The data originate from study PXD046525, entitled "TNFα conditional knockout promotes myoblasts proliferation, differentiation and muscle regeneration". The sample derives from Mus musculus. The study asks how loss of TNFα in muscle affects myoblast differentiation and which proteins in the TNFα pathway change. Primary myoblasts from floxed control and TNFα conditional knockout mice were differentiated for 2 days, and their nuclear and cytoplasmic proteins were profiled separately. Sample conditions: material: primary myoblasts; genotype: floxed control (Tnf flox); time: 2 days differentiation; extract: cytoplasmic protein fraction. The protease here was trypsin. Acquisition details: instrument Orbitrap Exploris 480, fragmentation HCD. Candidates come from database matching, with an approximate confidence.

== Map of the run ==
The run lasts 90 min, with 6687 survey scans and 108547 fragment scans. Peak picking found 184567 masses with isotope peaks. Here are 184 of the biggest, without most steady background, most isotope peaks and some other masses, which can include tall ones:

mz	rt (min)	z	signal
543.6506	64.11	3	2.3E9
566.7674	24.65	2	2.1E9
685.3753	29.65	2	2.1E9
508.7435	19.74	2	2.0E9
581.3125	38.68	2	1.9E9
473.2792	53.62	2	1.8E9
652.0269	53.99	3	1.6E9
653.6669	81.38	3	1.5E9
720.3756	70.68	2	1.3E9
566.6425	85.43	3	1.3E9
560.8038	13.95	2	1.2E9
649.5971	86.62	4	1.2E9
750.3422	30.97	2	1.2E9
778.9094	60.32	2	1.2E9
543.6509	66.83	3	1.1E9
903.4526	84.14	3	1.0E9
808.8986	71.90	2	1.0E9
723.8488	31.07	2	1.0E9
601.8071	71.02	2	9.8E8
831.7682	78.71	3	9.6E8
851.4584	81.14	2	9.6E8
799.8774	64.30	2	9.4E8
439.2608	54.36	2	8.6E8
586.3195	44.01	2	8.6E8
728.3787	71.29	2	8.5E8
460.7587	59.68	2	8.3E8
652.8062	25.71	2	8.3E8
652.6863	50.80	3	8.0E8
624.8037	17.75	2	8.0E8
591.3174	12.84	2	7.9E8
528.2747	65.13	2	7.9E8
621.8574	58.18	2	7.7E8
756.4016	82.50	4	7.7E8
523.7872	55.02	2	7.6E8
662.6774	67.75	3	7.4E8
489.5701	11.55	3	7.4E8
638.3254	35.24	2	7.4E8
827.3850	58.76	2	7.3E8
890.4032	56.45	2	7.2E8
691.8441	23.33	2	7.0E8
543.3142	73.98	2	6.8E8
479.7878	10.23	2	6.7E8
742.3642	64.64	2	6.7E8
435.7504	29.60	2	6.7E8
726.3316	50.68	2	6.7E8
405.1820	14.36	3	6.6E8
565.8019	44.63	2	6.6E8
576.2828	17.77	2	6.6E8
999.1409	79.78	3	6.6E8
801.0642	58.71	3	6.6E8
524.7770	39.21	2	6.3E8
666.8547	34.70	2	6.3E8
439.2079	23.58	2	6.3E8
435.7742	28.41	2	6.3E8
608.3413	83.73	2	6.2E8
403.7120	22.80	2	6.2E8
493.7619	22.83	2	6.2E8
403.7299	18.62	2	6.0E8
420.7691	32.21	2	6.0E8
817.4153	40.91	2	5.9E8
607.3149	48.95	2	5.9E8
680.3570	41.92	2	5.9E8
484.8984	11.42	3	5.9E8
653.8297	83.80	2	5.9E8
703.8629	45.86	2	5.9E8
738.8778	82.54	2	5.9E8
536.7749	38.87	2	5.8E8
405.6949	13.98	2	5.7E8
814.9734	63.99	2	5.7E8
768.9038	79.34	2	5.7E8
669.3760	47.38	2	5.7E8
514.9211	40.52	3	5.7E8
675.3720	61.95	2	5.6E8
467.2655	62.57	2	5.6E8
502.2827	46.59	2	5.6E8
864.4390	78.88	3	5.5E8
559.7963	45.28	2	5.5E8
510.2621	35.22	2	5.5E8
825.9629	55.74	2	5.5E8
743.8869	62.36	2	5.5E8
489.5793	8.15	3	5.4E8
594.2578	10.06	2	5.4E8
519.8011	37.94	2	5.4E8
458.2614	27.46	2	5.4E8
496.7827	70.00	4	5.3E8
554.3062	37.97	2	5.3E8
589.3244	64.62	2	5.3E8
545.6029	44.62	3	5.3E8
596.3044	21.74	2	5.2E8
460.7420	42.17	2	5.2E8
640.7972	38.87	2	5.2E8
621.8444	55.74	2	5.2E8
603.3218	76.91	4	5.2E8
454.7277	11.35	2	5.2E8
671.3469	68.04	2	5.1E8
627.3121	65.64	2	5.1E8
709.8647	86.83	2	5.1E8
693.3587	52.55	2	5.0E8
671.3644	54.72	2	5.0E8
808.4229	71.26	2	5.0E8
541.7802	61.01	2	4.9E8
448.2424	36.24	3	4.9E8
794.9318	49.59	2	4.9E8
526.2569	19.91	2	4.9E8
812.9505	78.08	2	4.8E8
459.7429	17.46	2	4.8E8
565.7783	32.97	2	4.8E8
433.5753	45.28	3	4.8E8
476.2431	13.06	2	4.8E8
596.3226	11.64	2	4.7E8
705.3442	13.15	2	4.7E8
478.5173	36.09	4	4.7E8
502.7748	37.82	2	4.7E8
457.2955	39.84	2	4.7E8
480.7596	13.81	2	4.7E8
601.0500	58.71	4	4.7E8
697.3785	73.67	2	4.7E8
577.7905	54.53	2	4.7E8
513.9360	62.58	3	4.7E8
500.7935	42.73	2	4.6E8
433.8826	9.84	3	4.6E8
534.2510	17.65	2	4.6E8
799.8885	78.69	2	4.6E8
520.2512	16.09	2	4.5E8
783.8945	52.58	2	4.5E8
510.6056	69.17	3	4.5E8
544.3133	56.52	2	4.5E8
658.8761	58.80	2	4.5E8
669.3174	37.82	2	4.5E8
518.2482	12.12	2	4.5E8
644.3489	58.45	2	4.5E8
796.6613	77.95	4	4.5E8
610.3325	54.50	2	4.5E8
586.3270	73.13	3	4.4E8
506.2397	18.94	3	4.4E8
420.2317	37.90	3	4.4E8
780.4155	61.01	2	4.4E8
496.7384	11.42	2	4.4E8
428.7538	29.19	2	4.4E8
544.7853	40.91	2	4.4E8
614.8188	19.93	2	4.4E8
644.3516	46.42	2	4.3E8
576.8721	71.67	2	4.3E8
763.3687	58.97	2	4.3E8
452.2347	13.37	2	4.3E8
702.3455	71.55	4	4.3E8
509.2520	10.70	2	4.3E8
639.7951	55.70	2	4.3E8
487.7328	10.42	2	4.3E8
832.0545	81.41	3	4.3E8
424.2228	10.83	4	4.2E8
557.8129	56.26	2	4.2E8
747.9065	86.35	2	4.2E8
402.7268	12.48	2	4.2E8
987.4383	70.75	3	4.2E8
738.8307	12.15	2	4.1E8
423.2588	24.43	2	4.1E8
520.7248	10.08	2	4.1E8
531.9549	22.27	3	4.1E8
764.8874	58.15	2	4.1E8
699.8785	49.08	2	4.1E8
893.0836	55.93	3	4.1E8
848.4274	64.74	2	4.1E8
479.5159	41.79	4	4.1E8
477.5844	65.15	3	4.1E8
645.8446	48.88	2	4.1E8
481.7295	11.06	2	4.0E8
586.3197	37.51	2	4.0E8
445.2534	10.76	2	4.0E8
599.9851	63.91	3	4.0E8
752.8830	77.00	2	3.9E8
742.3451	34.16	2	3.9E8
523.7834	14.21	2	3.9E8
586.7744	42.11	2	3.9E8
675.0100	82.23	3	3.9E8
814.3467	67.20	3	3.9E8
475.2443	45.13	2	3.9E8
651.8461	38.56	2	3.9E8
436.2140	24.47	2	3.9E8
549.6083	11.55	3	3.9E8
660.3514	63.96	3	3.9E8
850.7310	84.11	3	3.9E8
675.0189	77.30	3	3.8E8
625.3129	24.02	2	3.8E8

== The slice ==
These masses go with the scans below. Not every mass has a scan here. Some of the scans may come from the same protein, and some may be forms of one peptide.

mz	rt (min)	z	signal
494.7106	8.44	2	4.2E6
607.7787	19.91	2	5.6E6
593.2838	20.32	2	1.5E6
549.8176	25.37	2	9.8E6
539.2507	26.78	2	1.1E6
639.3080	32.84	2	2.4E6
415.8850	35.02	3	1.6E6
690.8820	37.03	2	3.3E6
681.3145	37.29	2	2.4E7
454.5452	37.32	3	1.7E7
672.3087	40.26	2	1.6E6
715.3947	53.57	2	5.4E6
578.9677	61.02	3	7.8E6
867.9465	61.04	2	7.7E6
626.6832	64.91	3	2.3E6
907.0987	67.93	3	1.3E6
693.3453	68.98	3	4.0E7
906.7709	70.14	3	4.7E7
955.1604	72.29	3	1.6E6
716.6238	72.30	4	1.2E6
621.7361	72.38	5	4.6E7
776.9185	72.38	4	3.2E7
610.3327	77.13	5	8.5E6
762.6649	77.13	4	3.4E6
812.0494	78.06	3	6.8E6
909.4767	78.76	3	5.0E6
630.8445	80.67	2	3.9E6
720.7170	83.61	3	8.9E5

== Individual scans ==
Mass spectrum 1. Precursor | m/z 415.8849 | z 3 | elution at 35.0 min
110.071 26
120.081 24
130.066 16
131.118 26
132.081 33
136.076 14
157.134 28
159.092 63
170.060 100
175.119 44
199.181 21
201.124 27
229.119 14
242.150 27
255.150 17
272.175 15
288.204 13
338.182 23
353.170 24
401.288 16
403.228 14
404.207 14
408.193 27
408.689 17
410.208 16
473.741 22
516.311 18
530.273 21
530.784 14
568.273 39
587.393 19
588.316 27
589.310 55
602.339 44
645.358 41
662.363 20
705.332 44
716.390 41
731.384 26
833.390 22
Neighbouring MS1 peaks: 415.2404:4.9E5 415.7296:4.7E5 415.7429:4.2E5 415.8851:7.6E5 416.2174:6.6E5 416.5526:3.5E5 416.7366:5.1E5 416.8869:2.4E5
Putative peptide: WLLQHTEYR
Probability: 99%
Other possibilities: none
Source protein: Purine nucleoside phosphorylase (Pnp, P23492)
Matched peaks:
175.12 y1
338.18 y2
568.27 y4
705.33 y5
353.17 y5^2
833.39 y6
473.74 y7^2
408.19 y6-H2O^2
408.69 y6-NH3^2
272.18 a2
410.21 precursor-NH3^3
110.07 imm. H
136.08 imm. Y
159.09 imm. W

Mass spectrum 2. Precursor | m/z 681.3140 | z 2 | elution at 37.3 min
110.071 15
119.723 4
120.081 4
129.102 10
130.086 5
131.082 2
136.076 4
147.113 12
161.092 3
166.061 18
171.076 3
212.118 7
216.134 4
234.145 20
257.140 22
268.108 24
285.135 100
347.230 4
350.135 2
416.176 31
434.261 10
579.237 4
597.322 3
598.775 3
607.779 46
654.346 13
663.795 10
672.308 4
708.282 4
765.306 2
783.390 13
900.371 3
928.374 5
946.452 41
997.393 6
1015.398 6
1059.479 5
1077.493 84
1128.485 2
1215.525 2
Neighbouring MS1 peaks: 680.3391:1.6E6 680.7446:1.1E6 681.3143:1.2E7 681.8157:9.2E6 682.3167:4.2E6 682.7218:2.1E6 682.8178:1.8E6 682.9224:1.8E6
Putative peptide: FHMYEGYSLSK
Probability: 99%
Other possibilities: none
Source protein: Purine nucleoside phosphorylase (Pnp, P23492)
Matched peaks:
147.11 y1
234.15 y2
347.23 y3
434.26 y4
597.32 y5
654.35 y6
783.39 y7
946.45 y8
1077.49 y9
607.78 y10^2
285.14 b2
416.18 b3
579.24 b4
708.28 b5
765.31 b6
928.37 b7
1015.40 b8
1128.49 b9
1215.53 b10
129.10 y1-H2O
130.09 y1-NH3
216.13 y2-H2O
1059.48 y9-H2O
598.78 y10-H2O^2
997.39 b8-H2O
257.14 a2
900.37 a7
672.31 precursor-H2O^2
350.14 YEG internal
110.07 imm. H
120.08 imm. F
136.08 imm. Y

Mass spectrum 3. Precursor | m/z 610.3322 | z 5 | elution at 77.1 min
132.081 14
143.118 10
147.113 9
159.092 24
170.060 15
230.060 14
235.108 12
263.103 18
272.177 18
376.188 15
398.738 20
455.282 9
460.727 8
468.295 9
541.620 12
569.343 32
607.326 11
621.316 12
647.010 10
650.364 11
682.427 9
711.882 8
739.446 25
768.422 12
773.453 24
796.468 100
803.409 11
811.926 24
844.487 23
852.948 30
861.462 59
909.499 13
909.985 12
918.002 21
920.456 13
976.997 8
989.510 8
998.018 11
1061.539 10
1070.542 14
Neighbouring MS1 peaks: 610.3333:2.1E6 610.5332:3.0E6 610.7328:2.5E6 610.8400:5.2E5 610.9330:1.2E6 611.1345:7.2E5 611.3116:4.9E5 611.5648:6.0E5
Putative peptide: WLLQHTEYRPQVAVICGSGLGGLTAHLK
Probability: 90%
Other possibilities: none
Source protein: Purine nucleoside phosphorylase (Pnp, P23492)
Matched peaks:
147.11 y1
468.30 y4
569.34 y5
682.43 y6
739.45 y7
796.47 y8
398.74 y8^2
455.28 y9^2
607.33 y13^2
811.93 b13^2
541.62 b13^3
861.46 b14^2
918.00 b15^2
998.02 b17^2
803.41 b13-NH3^2
852.95 b14-NH3^2
909.50 b15-NH3^2
989.51 b17-NH3^2
1061.54 b19-NH3^2
272.18 a2
159.09 imm. W

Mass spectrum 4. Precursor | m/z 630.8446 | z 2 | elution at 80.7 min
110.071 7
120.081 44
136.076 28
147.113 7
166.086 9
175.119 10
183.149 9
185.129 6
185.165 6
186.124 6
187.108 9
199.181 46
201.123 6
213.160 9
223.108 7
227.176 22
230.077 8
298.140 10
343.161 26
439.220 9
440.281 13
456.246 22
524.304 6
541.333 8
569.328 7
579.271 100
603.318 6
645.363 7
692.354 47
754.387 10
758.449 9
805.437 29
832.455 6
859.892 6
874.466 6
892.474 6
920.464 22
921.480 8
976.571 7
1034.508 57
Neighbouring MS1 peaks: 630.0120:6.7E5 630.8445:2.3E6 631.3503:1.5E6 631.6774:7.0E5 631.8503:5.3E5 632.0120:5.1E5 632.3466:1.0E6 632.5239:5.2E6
Putative peptide: LLNDLLPFC(+57.02)R
Probability: 99%
Other possibilities: none
Source protein: Rho guanine nucleotide exchange factor 1 (Arhgef1, Q61210)
Matched peaks:
175.12 y1
579.27 y4
692.35 y5
805.44 y6
920.46 y7
1034.51 y8
227.18 b2
456.25 b4
569.33 b5
439.22 b4-NH3
199.18 a2
541.33 a5
230.08 ND internal
343.16 LND internal
120.08 imm. F

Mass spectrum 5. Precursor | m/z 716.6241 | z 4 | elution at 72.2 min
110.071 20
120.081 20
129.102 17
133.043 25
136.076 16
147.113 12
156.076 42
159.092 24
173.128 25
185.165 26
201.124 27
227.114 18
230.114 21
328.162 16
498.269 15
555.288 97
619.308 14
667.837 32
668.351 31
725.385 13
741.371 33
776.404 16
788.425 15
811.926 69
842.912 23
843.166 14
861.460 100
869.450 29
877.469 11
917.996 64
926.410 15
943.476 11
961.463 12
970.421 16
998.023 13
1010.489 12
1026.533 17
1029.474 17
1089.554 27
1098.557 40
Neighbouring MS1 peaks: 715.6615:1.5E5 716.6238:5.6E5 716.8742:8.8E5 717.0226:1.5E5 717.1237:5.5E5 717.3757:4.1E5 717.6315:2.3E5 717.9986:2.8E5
Against scan 3, the neutral mass is about 184.16 Da lighter. Shared peaks include that scan's b13^2, b14^2 and b15^2. Moved by the same mass: that scan's y6 to 498.27 (y5 here), y7 to 555.29 (y6 here).
Putative peptide: WLLQHTEYRPQVAVIC(+57.02)GSGLGGLTAH
Probability: 99%
Other possibilities: none
Source protein: Purine nucleoside phosphorylase (Pnp, P23492)
Matched peaks:
156.08 y1
227.11 y2
328.16 y3
498.27 y5
555.29 y6
725.39 y8
869.45 y10
1029.47 y11
776.40 b12^2
811.93 b13^2
861.46 b14^2
918.00 b15^2
998.02 b16^2
1026.53 b17^2
1098.56 b19^2
1089.55 b19-H2O^2
110.07 imm. H
133.04 imm. C(cam)
136.08 imm. Y
159.09 imm. W

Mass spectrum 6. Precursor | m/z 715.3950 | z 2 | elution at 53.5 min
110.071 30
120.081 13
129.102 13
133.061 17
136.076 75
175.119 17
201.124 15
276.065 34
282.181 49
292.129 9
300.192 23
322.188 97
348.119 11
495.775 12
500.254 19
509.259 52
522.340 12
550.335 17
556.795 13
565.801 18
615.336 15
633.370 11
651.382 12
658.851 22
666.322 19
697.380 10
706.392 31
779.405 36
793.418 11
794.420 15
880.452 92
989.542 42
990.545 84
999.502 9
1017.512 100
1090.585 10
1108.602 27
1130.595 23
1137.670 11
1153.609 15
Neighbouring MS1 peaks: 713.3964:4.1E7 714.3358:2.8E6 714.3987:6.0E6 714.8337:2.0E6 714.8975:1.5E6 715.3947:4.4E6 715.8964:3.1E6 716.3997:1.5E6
Putative peptide: ISVIHTLQTDFR
Probability: 99%
Other possibilities: none
Source protein: SPRY domain-containing protein 4 (Spryd4, Q91WK1)
Matched peaks:
175.12 y1
322.19 y2
666.32 y5
779.41 y6
880.45 y7
1017.51 y8
509.26 y8^2
1130.60 y9
565.80 y9^2
615.34 y10^2
658.85 y11^2
201.12 b2
300.19 b3
550.34 b5
651.38 b6
1108.60 b10
999.50 y8-H2O
500.25 y8-H2O^2
556.80 y9-H2O^2
282.18 b3-H2O
633.37 b6-H2O
1090.59 b10-H2O
522.34 a5
706.39 precursor-H2O^2
110.07 imm. H
120.08 imm. F

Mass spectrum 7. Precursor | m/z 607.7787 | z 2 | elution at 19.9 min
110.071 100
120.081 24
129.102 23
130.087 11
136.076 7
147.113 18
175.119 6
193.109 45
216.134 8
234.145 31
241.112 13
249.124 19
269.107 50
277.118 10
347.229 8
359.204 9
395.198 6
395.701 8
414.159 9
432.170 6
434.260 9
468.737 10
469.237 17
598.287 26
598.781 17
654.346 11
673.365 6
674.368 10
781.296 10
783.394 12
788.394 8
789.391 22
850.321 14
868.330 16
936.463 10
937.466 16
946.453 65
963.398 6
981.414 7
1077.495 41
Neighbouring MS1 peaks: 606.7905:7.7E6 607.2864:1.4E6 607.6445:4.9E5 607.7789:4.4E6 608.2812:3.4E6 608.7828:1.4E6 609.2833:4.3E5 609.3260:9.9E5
Against scan 2, this peptide measures about 147.07 Da lighter. Recurring here: that scan's y1, y2, y3, y4, y6, y7, y8 and y9. Shifted by that mass: that scan's b3 to 269.11 (b2 here), b4 to 432.17 (b3 here), b7 to 781.30 (b6 here), b8 to 868.33 (b7 here), b9 to 981.41 (b8 here).
Putative peptide: HMYEGYSLSK
Probability: 99%
Other possibilities: none
Source protein: Purine nucleoside phosphorylase (Pnp, P23492)
Matched peaks:
147.11 y1
234.15 y2
347.23 y3
434.26 y4
654.35 y6
783.39 y7
946.45 y8
1077.50 y9
269.11 b2
432.17 b3
781.30 b6
868.33 b7
981.41 b8
129.10 y1-H2O
130.09 y1-NH3
216.13 y2-H2O
414.16 b3-H2O
850.32 b7-H2O
963.40 b8-H2O
241.11 a2
110.07 imm. H
136.08 imm. Y

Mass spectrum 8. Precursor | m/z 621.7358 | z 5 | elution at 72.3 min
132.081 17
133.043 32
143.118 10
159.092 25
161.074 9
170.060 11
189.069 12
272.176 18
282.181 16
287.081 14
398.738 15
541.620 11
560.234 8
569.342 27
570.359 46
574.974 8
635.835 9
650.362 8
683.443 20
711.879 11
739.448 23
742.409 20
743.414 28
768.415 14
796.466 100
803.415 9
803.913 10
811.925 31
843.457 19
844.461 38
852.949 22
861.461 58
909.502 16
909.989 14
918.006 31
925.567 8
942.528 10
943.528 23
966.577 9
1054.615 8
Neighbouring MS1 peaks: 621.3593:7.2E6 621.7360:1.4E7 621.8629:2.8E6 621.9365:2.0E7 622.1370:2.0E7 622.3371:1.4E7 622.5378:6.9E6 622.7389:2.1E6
Relative to scan 3, this peptide measures about 57.02 Da heavier. Shared peaks include that scan's b13^2, b13^3, b14^2, b15^2, y5, y7, y8 and y8^2. Moved by the same mass, divided by the ion's charge: scan 3's y13^2 to 635.84.
Putative peptide: WLLQHTEYRPQVAVIC(+57.02)GSGLGGLTAHLK
Probability: 90%
Other possibilities: none
Source protein: Purine nucleoside phosphorylase (Pnp, P23492)
Matched peaks:
569.34 y5
739.45 y7
796.47 y8
398.74 y8^2
966.58 y10
635.84 y13^2
811.93 b13^2
541.62 b13^3
861.46 b14^2
918.01 b15^2
768.42 y16-H2O^2
803.42 b13-NH3^2
852.95 b14-NH3^2
272.18 a2
133.04 imm. C(cam)
159.09 imm. W
803.91 b13-NH3^2 13C

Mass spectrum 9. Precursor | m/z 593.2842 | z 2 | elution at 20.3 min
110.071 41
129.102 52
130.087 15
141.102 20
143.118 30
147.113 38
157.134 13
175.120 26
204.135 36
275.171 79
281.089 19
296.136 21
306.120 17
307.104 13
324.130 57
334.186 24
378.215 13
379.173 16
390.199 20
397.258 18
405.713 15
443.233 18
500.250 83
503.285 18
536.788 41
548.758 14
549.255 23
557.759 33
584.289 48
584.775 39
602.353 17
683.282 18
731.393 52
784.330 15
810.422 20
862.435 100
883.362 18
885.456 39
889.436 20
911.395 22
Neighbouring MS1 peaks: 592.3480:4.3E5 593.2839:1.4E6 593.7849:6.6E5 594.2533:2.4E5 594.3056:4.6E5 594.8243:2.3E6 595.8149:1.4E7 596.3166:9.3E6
Putative peptide: AN(+0.98)HMEVLDAGK
Probability: 98%
Other possibilities: none
Source protein: Purine nucleoside phosphorylase (Pnp, P23492)
Matched peaks:
147.11 y1
204.14 y2
275.17 y3
390.20 y4
503.29 y5
602.35 y6
731.39 y7
862.44 y8
500.25 y9^2
557.76 y10^2
324.13 b3
683.28 b6
911.40 b8
129.10 y1-H2O
130.09 y1-NH3
548.76 y10-H2O^2
549.26 y10-NH3^2
306.12 b3-H2O
307.10 b3-NH3
296.14 a3
584.78 precursor-NH3^2
110.07 imm. H

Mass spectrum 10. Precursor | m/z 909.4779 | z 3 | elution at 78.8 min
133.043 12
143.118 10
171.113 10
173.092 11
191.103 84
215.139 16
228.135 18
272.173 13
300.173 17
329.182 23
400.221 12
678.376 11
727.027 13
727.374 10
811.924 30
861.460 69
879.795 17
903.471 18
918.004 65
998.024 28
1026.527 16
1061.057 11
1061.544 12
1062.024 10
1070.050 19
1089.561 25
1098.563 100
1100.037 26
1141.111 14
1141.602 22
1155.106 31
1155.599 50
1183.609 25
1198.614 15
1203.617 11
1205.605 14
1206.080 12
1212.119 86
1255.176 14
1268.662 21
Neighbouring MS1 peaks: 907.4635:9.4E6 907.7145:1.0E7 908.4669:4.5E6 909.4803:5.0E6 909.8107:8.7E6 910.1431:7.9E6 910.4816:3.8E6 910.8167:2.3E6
Compared with scan 5, this peptide measures about 137.06 Da lighter. Shared peaks include that scan's b13^2, b14^2, b15^2, b16^2, b17^2 and b19^2. Moved by the same mass: scan 5's y3 to 191.10 (y2 here).
Putative peptide: WLLQHTEYRPQVAVIC(+57.02)GSGLGGLTA
Probability: 99%
Other possibilities: none
Source protein: Purine nucleoside phosphorylase (Pnp, P23492)
Matched peaks:
191.10 y2
300.17 b2
678.38 b5
811.92 b13^2
861.46 b14^2
918.00 b15^2
998.02 b16^2
1026.53 b17^2
1070.05 b18^2
1098.56 b19^2
1155.11 b20^2
1183.61 b21^2
1212.12 b22^2
1268.66 b23^2
173.09 y2-H2O
400.22 y5-H2O
1205.61 y23-NH3^2
1061.06 b18-H2O^2
1061.54 b18-NH3^2
1089.56 b19-H2O^2
1203.62 b22-NH3^2
272.17 a2
903.47 precursor-H2O^3
143.12 VA-CO internal
171.11 VA internal
215.14 LT internal
228.14 QV internal
329.18 GGLT internal
133.04 imm. C(cam)
1155.60 b20^2 13C

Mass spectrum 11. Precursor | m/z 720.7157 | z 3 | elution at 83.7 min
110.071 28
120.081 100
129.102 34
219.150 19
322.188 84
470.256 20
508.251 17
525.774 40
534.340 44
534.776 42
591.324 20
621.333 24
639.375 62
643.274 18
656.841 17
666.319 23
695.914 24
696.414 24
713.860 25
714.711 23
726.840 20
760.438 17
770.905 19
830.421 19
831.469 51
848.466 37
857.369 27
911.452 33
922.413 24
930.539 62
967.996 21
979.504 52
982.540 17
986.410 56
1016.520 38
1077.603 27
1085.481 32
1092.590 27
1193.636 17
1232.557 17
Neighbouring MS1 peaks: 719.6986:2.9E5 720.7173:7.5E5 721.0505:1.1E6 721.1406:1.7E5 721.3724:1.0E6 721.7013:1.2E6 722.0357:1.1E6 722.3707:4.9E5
Putative peptide: KPLFGETGHTIMNLLADFR
Probability: 99%
Other possibilities: none
Source protein: Zinc finger FYVE domain-containing protein (Zfyve9, A2A8R0)
Matched peaks:
322.19 y2
508.25 y4
621.33 y5
848.47 y7
979.50 y8
1092.59 y9
1193.64 y10
911.45 y16^2
968.00 y17^2
1016.52 y18^2
534.78 b10^2
591.32 b11^2
656.84 b12^2
713.86 b13^2
525.77 b10-H2O^2
714.71 precursor-H2O^3
110.07 imm. H
120.08 imm. F

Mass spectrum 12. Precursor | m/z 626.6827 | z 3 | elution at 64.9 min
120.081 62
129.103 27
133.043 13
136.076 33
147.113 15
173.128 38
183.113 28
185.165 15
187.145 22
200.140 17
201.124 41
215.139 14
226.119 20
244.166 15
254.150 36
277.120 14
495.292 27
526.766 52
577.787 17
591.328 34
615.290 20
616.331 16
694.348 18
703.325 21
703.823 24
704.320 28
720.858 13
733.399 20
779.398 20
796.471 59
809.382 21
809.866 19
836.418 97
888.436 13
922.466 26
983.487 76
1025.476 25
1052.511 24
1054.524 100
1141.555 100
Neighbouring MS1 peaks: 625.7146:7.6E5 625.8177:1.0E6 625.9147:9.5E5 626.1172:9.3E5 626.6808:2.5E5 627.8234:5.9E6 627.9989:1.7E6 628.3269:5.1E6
Putative peptide: PQVAVIC(+57.02)GSGLGGLTAHLK
Probability: 60%
Other possibilities: none
Source protein: Purine nucleoside phosphorylase (Pnp, P23492), if the peptide is right
Matched peaks:
147.11 y1
796.47 y8
226.12 b2
495.29 b5
129.10 y1-H2O
733.40 y15-NH3^2
133.04 imm. C(cam)

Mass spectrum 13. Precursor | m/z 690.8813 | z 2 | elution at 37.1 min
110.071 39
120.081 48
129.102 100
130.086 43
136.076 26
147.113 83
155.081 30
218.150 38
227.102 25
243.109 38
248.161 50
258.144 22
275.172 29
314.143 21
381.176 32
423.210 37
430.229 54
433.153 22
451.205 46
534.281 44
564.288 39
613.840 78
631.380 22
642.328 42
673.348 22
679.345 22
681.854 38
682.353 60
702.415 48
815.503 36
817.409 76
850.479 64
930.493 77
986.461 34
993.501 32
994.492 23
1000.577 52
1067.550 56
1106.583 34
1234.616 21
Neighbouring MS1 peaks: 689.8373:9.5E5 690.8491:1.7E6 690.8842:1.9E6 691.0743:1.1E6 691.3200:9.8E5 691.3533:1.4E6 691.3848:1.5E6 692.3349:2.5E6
Putative peptide: PGPEGQLAATALQK
Probability: 99%
Other possibilities: none
Source protein: Rho guanine nucleotide exchange factor 1 (Arhgef1, Q61210)
Matched peaks:
147.11 y1
275.17 y2
631.38 y6
702.42 y7
815.50 y8
1000.58 y10
613.84 y12^2
155.08 b2
381.18 b4
679.35 b7
993.50 b11
1106.58 b12
129.10 y1-H2O
130.09 y1-NH3
258.14 y2-NH3

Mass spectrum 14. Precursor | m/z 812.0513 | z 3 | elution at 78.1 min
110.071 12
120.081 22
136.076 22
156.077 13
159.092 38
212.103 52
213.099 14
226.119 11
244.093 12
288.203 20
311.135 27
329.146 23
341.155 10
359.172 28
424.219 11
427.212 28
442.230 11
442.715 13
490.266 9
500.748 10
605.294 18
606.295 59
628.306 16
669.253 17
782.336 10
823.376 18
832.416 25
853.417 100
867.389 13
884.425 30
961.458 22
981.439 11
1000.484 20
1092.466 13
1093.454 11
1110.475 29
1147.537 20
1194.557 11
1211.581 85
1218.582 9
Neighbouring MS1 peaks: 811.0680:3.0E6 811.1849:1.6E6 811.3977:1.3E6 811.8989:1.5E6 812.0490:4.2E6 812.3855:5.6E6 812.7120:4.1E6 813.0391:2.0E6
Putative peptide: EAQIFDYNEIPNFPQSTVQGH
Probability: 99%
Other possibilities: none
Source protein: Purine nucleoside phosphorylase (Pnp, P23492)
Matched peaks:
156.08 y1
213.10 y2
341.16 y3
628.31 y6
853.42 y8
427.21 y8^2
1000.48 y9
500.75 y9^2
1211.58 y11
606.30 y11^2
329.15 b3
442.23 b4
867.39 b7
981.44 b8
1110.48 b9
212.10 y4-NH3^2
1194.56 y11-NH3
311.14 b3-H2O
424.22 b4-H2O
1092.47 b9-H2O
1093.45 b9-NH3
226.12 PQ internal
244.09 NE internal
359.17 PNF internal
110.07 imm. H
120.08 imm. F
136.08 imm. Y

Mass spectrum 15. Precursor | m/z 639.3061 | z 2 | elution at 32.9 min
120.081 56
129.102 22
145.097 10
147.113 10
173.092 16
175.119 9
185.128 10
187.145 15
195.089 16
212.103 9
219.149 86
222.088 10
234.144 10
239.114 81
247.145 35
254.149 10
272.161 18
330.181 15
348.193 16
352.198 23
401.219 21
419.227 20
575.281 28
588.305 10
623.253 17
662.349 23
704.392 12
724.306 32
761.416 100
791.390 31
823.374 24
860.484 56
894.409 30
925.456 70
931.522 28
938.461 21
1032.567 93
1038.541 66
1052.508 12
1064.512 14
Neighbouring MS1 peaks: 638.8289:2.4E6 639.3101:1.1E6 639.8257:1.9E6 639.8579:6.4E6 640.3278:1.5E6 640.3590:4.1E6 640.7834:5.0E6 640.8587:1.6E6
Putative peptide: AGPNFETVAESR
Probability: 90%
Other possibilities: none
Source protein: Purine nucleoside phosphorylase (Pnp, P23492)
Matched peaks:
175.12 y1
662.35 y6
791.39 y7
938.46 y8
1052.51 y9
575.28 y10^2
120.08 imm. F

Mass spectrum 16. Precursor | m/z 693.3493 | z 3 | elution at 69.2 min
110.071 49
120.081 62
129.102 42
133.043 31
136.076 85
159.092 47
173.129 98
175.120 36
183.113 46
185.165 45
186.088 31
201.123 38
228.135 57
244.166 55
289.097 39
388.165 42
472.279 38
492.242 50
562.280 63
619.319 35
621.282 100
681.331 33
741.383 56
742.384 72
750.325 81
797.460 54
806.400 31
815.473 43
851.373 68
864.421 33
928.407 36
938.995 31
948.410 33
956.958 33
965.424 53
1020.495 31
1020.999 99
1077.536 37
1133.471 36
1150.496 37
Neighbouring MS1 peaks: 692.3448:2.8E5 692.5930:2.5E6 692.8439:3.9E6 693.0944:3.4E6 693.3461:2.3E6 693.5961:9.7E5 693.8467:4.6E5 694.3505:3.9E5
Putative peptide: YPLLLQSIGQNTEESTER
Probability: 90%
Other possibilities: none
Source protein: Rho guanine nucleotide exchange factor 1 (Arhgef1, Q61210)
Matched peaks:
175.12 y1
492.24 y4
621.28 y5
750.33 y6
851.37 y7
965.42 y8
1150.50 y10
815.47 b7
1133.47 y10-NH3
797.46 b7-H2O
136.08 imm. Y

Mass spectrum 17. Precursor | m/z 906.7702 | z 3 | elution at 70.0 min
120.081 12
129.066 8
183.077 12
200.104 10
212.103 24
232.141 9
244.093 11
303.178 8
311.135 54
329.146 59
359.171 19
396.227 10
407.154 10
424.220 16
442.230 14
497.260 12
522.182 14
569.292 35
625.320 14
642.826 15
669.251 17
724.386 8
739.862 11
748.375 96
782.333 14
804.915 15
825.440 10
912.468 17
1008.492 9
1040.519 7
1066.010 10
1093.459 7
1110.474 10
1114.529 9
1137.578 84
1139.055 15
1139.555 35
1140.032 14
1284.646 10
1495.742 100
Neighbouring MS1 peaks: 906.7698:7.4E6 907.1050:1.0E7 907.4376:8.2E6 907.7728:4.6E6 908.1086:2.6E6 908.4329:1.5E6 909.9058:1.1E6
Relative to scan 14, this peptide measures about 284.16 Da heavier. The peaks in common include scan 14's b3, b4 and b9. Moved by the same mass, divided by the ion's charge: scan 14's y2 to 497.26 (y5 here), y3 to 625.32 (y6 here), y6 to 912.47 (y9 here), y8 to 1137.58 (y11 here), y8^2 to 569.29 (y11^2 here).
Putative peptide: EAQIFDYNEIPNFPQSTVQGHAGR
Probability: 99%
Other possibilities: none
Source protein: Purine nucleoside phosphorylase (Pnp, P23492)
Matched peaks:
232.14 y2
303.18 y3
497.26 y5
625.32 y6
724.39 y7
825.44 y8
912.47 y9
1040.52 y10
1137.58 y11
569.29 y11^2
1284.65 y12
642.83 y12^2
1495.74 y14
748.38 y14^2
804.92 y15^2
329.15 b3
442.23 b4
1110.47 b9
739.86 y14-NH3^2
183.08 b2-H2O
311.14 b3-H2O
424.22 b4-H2O
1093.46 b9-NH3
129.07 AG internal
200.10 AQ internal
212.10 PN internal
244.09 NE internal
359.17 PNF internal
407.15 YNE internal
522.18 DYNE internal
120.08 imm. F

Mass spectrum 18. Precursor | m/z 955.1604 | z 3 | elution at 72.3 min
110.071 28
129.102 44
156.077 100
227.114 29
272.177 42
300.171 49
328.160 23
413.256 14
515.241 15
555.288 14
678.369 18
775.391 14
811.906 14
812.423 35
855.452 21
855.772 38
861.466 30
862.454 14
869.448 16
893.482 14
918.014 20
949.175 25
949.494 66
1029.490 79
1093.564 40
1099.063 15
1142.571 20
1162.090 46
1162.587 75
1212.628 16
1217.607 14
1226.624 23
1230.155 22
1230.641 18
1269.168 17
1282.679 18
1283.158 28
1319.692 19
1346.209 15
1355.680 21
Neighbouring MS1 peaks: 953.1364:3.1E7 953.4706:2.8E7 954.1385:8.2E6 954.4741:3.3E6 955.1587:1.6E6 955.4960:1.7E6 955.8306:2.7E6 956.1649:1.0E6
The same neutral mass as scan 5, in a different charge state and at about the same time. The peaks in common include scan 5's b14^2, b15^2, y1, y2, y3, y6, y10 and y11.
Putative peptide: WLLQHTEYRPQVAVIC(+57.02)GSGLGGLTAH
Probability: 90%
Other possibilities: none
Source protein: Purine nucleoside phosphorylase (Pnp, P23492)
Matched peaks:
156.08 y1
227.11 y2
328.16 y3
555.29 y6
812.42 y9
869.45 y10
1029.49 y11
515.24 y11^2
1142.57 y12
1093.56 y21^2
1162.09 y22^2
1282.68 y24^2
300.17 b2
413.26 b3
678.37 b5
861.47 b14^2
918.01 b15^2
1217.61 y23-NH3^2
1346.21 b25-NH3^2
272.18 a2
949.18 precursor-H2O^3
949.49 precursor-NH3^3
110.07 imm. H
1162.59 y22^2 13C

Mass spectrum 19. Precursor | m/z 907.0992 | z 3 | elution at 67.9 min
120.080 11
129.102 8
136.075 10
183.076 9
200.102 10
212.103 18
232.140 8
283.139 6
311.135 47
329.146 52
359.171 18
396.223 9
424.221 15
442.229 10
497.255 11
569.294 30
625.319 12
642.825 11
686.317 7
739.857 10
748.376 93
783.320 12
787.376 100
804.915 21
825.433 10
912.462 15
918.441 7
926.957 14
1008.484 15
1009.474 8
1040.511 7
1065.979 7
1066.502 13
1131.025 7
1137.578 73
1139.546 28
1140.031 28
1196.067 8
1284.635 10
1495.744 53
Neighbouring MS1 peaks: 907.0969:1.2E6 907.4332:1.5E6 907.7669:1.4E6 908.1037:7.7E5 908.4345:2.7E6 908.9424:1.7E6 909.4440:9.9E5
Against scan 17, the neutral mass is about 0.99 Da heavier. The peaks in common include that scan's y10, y11, y11^2, y12, y12^2, y14, y14^2 and y15^2.
Putative peptide: EAQIFDYN(+0.98)EIPNFPQSTVQGHAGR
Probability: 95%
Other possibilities: none
Source protein: Purine nucleoside phosphorylase (Pnp, P23492)
Matched peaks:
232.14 y2
497.26 y5
625.32 y6
825.43 y8
912.46 y9
1040.51 y10
1137.58 y11
569.29 y11^2
1284.64 y12
642.83 y12^2
1495.74 y14
748.38 y14^2
804.92 y15^2
926.96 y17^2
1008.48 y18^2
1065.98 y19^2
1139.55 y20^2
1196.07 y21^2
329.15 b3
442.23 b4
739.86 y14-NH3^2
918.44 y17-NH3^2
1131.03 y20-NH3^2
183.08 b2-H2O
311.14 b3-H2O
424.22 b4-H2O
686.32 b6-H2O
200.10 AQ internal
212.10 PN internal
359.17 PNF internal
120.08 imm. F
136.08 imm. Y

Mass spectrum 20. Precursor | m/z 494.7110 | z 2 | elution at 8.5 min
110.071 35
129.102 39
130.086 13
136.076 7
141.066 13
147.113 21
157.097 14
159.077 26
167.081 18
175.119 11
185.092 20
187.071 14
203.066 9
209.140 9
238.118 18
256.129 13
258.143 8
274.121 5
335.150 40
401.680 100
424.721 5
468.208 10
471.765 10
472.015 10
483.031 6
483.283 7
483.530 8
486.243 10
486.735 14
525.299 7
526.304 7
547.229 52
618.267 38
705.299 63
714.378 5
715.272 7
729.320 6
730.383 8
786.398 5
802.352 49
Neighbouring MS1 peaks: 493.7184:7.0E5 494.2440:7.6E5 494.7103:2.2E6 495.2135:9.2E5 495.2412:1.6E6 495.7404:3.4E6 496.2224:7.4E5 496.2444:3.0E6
Putative peptide: GEPSAPDC(+57.02)R
Probability: 99%
Other possibilities: none
Source protein: Rho guanine nucleotide exchange factor 1 (Arhgef1, Q61210)
Matched peaks:
175.12 y1
335.15 y2
547.23 y4
274.12 y4^2
618.27 y5
705.30 y6
802.35 y7
401.68 y7^2
187.07 b2
159.08 a2
256.13 a3
157.10 PS-CO internal
167.08 PS-H2O internal
185.09 PS internal
468.21 PSAPD internal

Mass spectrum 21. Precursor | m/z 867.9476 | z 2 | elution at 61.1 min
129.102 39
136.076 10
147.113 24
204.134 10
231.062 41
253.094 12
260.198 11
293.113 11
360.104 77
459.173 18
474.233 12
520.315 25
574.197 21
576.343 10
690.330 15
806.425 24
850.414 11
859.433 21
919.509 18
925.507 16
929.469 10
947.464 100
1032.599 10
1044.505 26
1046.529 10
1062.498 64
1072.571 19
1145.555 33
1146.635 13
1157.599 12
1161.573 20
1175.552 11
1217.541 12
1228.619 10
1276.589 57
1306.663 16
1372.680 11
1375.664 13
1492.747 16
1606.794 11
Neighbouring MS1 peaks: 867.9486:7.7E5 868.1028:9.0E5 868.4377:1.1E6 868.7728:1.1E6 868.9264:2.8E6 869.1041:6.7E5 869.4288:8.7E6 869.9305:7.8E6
Putative peptide: KNWC(+57.02)NLITETAGSLK
Probability: 99%
Other possibilities: none
Source protein: Rho guanine nucleotide exchange factor 1 (Arhgef1, Q61210)
Matched peaks:
147.11 y1
260.20 y2
576.34 y6
806.43 y8
919.51 y9
1032.60 y10
1146.64 y11
1306.66 y12
1492.75 y13
1606.79 y14
929.47 b7
129.10 y1-H2O
859.43 precursor-NH3^2
Further peaks fit a co-eluting peptide: YEEDKFYLEPYLK/2 at m/z 868.93, with b2 293.11, y4 520.32, y7 925.51, y8 1072.57, b9 1217.54

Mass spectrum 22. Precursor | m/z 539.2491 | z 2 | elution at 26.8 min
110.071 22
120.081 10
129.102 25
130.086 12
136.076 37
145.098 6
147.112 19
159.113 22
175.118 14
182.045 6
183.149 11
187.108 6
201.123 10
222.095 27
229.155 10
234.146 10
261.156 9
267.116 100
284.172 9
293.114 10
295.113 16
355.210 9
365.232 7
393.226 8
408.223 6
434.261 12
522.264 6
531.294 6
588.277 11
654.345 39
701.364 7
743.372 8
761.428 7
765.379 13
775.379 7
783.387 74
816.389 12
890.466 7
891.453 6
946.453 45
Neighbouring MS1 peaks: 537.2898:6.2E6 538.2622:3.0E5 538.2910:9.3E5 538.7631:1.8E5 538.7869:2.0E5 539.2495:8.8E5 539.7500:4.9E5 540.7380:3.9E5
Against scan 7, the neutral mass is about 137.06 Da lighter. Recurring here: that scan's y1, y2, y4, y6, y7 and y8. Moved by the same mass: that scan's b3 to 295.11 (b2 here).
Putative peptide: MYEGYSLSK
Probability: 99%
Other possibilities: none
Source protein: Purine nucleoside phosphorylase (Pnp, P23492)
Matched peaks:
147.11 y1
234.15 y2
434.26 y4
654.35 y6
783.39 y7
946.45 y8
295.11 b2
129.10 y1-H2O
130.09 y1-NH3
765.38 y7-H2O
267.12 a2
201.12 SL internal
293.11 YE internal
136.08 imm. Y

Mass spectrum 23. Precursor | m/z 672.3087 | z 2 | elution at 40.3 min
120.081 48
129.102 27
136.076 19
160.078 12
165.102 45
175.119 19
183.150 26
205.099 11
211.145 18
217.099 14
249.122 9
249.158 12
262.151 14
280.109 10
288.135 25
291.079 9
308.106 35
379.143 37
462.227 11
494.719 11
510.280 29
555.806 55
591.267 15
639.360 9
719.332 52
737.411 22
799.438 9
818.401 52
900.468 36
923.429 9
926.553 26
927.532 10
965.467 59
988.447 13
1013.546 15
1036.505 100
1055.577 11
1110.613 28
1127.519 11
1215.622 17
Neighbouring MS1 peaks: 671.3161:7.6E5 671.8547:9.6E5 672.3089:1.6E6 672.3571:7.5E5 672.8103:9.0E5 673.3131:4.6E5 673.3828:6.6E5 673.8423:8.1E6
Putative peptide: FC(+57.02)AFVQEAESR
Probability: 99%
Other possibilities: none
Source protein: Rho guanine nucleotide exchange factor 1 (Arhgef1, Q61210)
Matched peaks:
175.12 y1
262.15 y2
462.23 y4
591.27 y5
719.33 y6
818.40 y7
965.47 y8
1036.51 y9
308.11 b2
379.14 b3
280.11 a2
120.08 imm. F

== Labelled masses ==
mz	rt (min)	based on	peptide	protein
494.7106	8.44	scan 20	GEPSAPDC(+57.02)R	Arhgef1
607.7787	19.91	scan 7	HMYEGYSLSK	Pnp
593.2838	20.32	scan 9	AN(+0.98)HMEVLDAGK	Pnp
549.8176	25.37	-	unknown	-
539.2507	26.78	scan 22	MYEGYSLSK	Pnp
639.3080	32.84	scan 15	AGPNFETVAESR	Pnp
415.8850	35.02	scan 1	WLLQHTEYR	Pnp
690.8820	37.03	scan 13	PGPEGQLAATALQK	Arhgef1
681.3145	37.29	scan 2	FHMYEGYSLSK	Pnp
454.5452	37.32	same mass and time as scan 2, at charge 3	FHMYEGYSLSK	Pnp
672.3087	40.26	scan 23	FC(+57.02)AFVQEAESR	Arhgef1
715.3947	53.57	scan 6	ISVIHTLQTDFR	Spryd4
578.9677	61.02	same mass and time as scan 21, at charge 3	KNWC(+57.02)NLITETAGSLK	Arhgef1
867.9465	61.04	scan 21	KNWC(+57.02)NLITETAGSLK	Arhgef1
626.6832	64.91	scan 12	PQVAVIC(+57.02)GSGLGGLTAHLK (uncertain)	Pnp, if the peptide is right
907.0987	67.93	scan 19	EAQIFDYN(+0.98)EIPNFPQSTVQGHAGR	Pnp
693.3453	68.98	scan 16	YPLLLQSIGQNTEESTER	Arhgef1
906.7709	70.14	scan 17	EAQIFDYNEIPNFPQSTVQGHAGR	Pnp
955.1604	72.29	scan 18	WLLQHTEYRPQVAVIC(+57.02)GSGLGGLTAH	Pnp
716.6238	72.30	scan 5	WLLQHTEYRPQVAVIC(+57.02)GSGLGGLTAH	Pnp
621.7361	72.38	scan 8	WLLQHTEYRPQVAVIC(+57.02)GSGLGGLTAHLK	Pnp
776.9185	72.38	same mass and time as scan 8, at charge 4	WLLQHTEYRPQVAVIC(+57.02)GSGLGGLTAHLK	Pnp
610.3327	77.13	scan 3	WLLQHTEYRPQVAVICGSGLGGLTAHLK	Pnp
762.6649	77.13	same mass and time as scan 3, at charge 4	WLLQHTEYRPQVAVICGSGLGGLTAHLK	Pnp
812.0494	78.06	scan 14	EAQIFDYNEIPNFPQSTVQGH	Pnp
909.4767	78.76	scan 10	WLLQHTEYRPQVAVIC(+57.02)GSGLGGLTA	Pnp
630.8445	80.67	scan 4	LLNDLLPFC(+57.02)R	Arhgef1
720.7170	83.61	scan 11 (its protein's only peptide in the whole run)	KPLFGETGHTIMNLLADFR	Zfyve9 (rests on one peptide)

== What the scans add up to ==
- Scans 1, 2, 3, 5, 7, 8, 9, 10, 14, 15, 17, 18, 19 and 22: 11 peptides of Purine nucleoside phosphorylase (Pnp, P23492). These scans cover residues 16-67, 85-95, 196-207 and 255-265 of its 289 residues. Scan 12 may belong here too.
- Scans 4, 13, 16, 20, 21 and 23: 6 peptides of Rho guanine nucleotide exchange factor 1 (Arhgef1, Q61210). These scans cover residues 275-283, 535-545, 567-584, 748-762 and 806-829 of its 920 residues.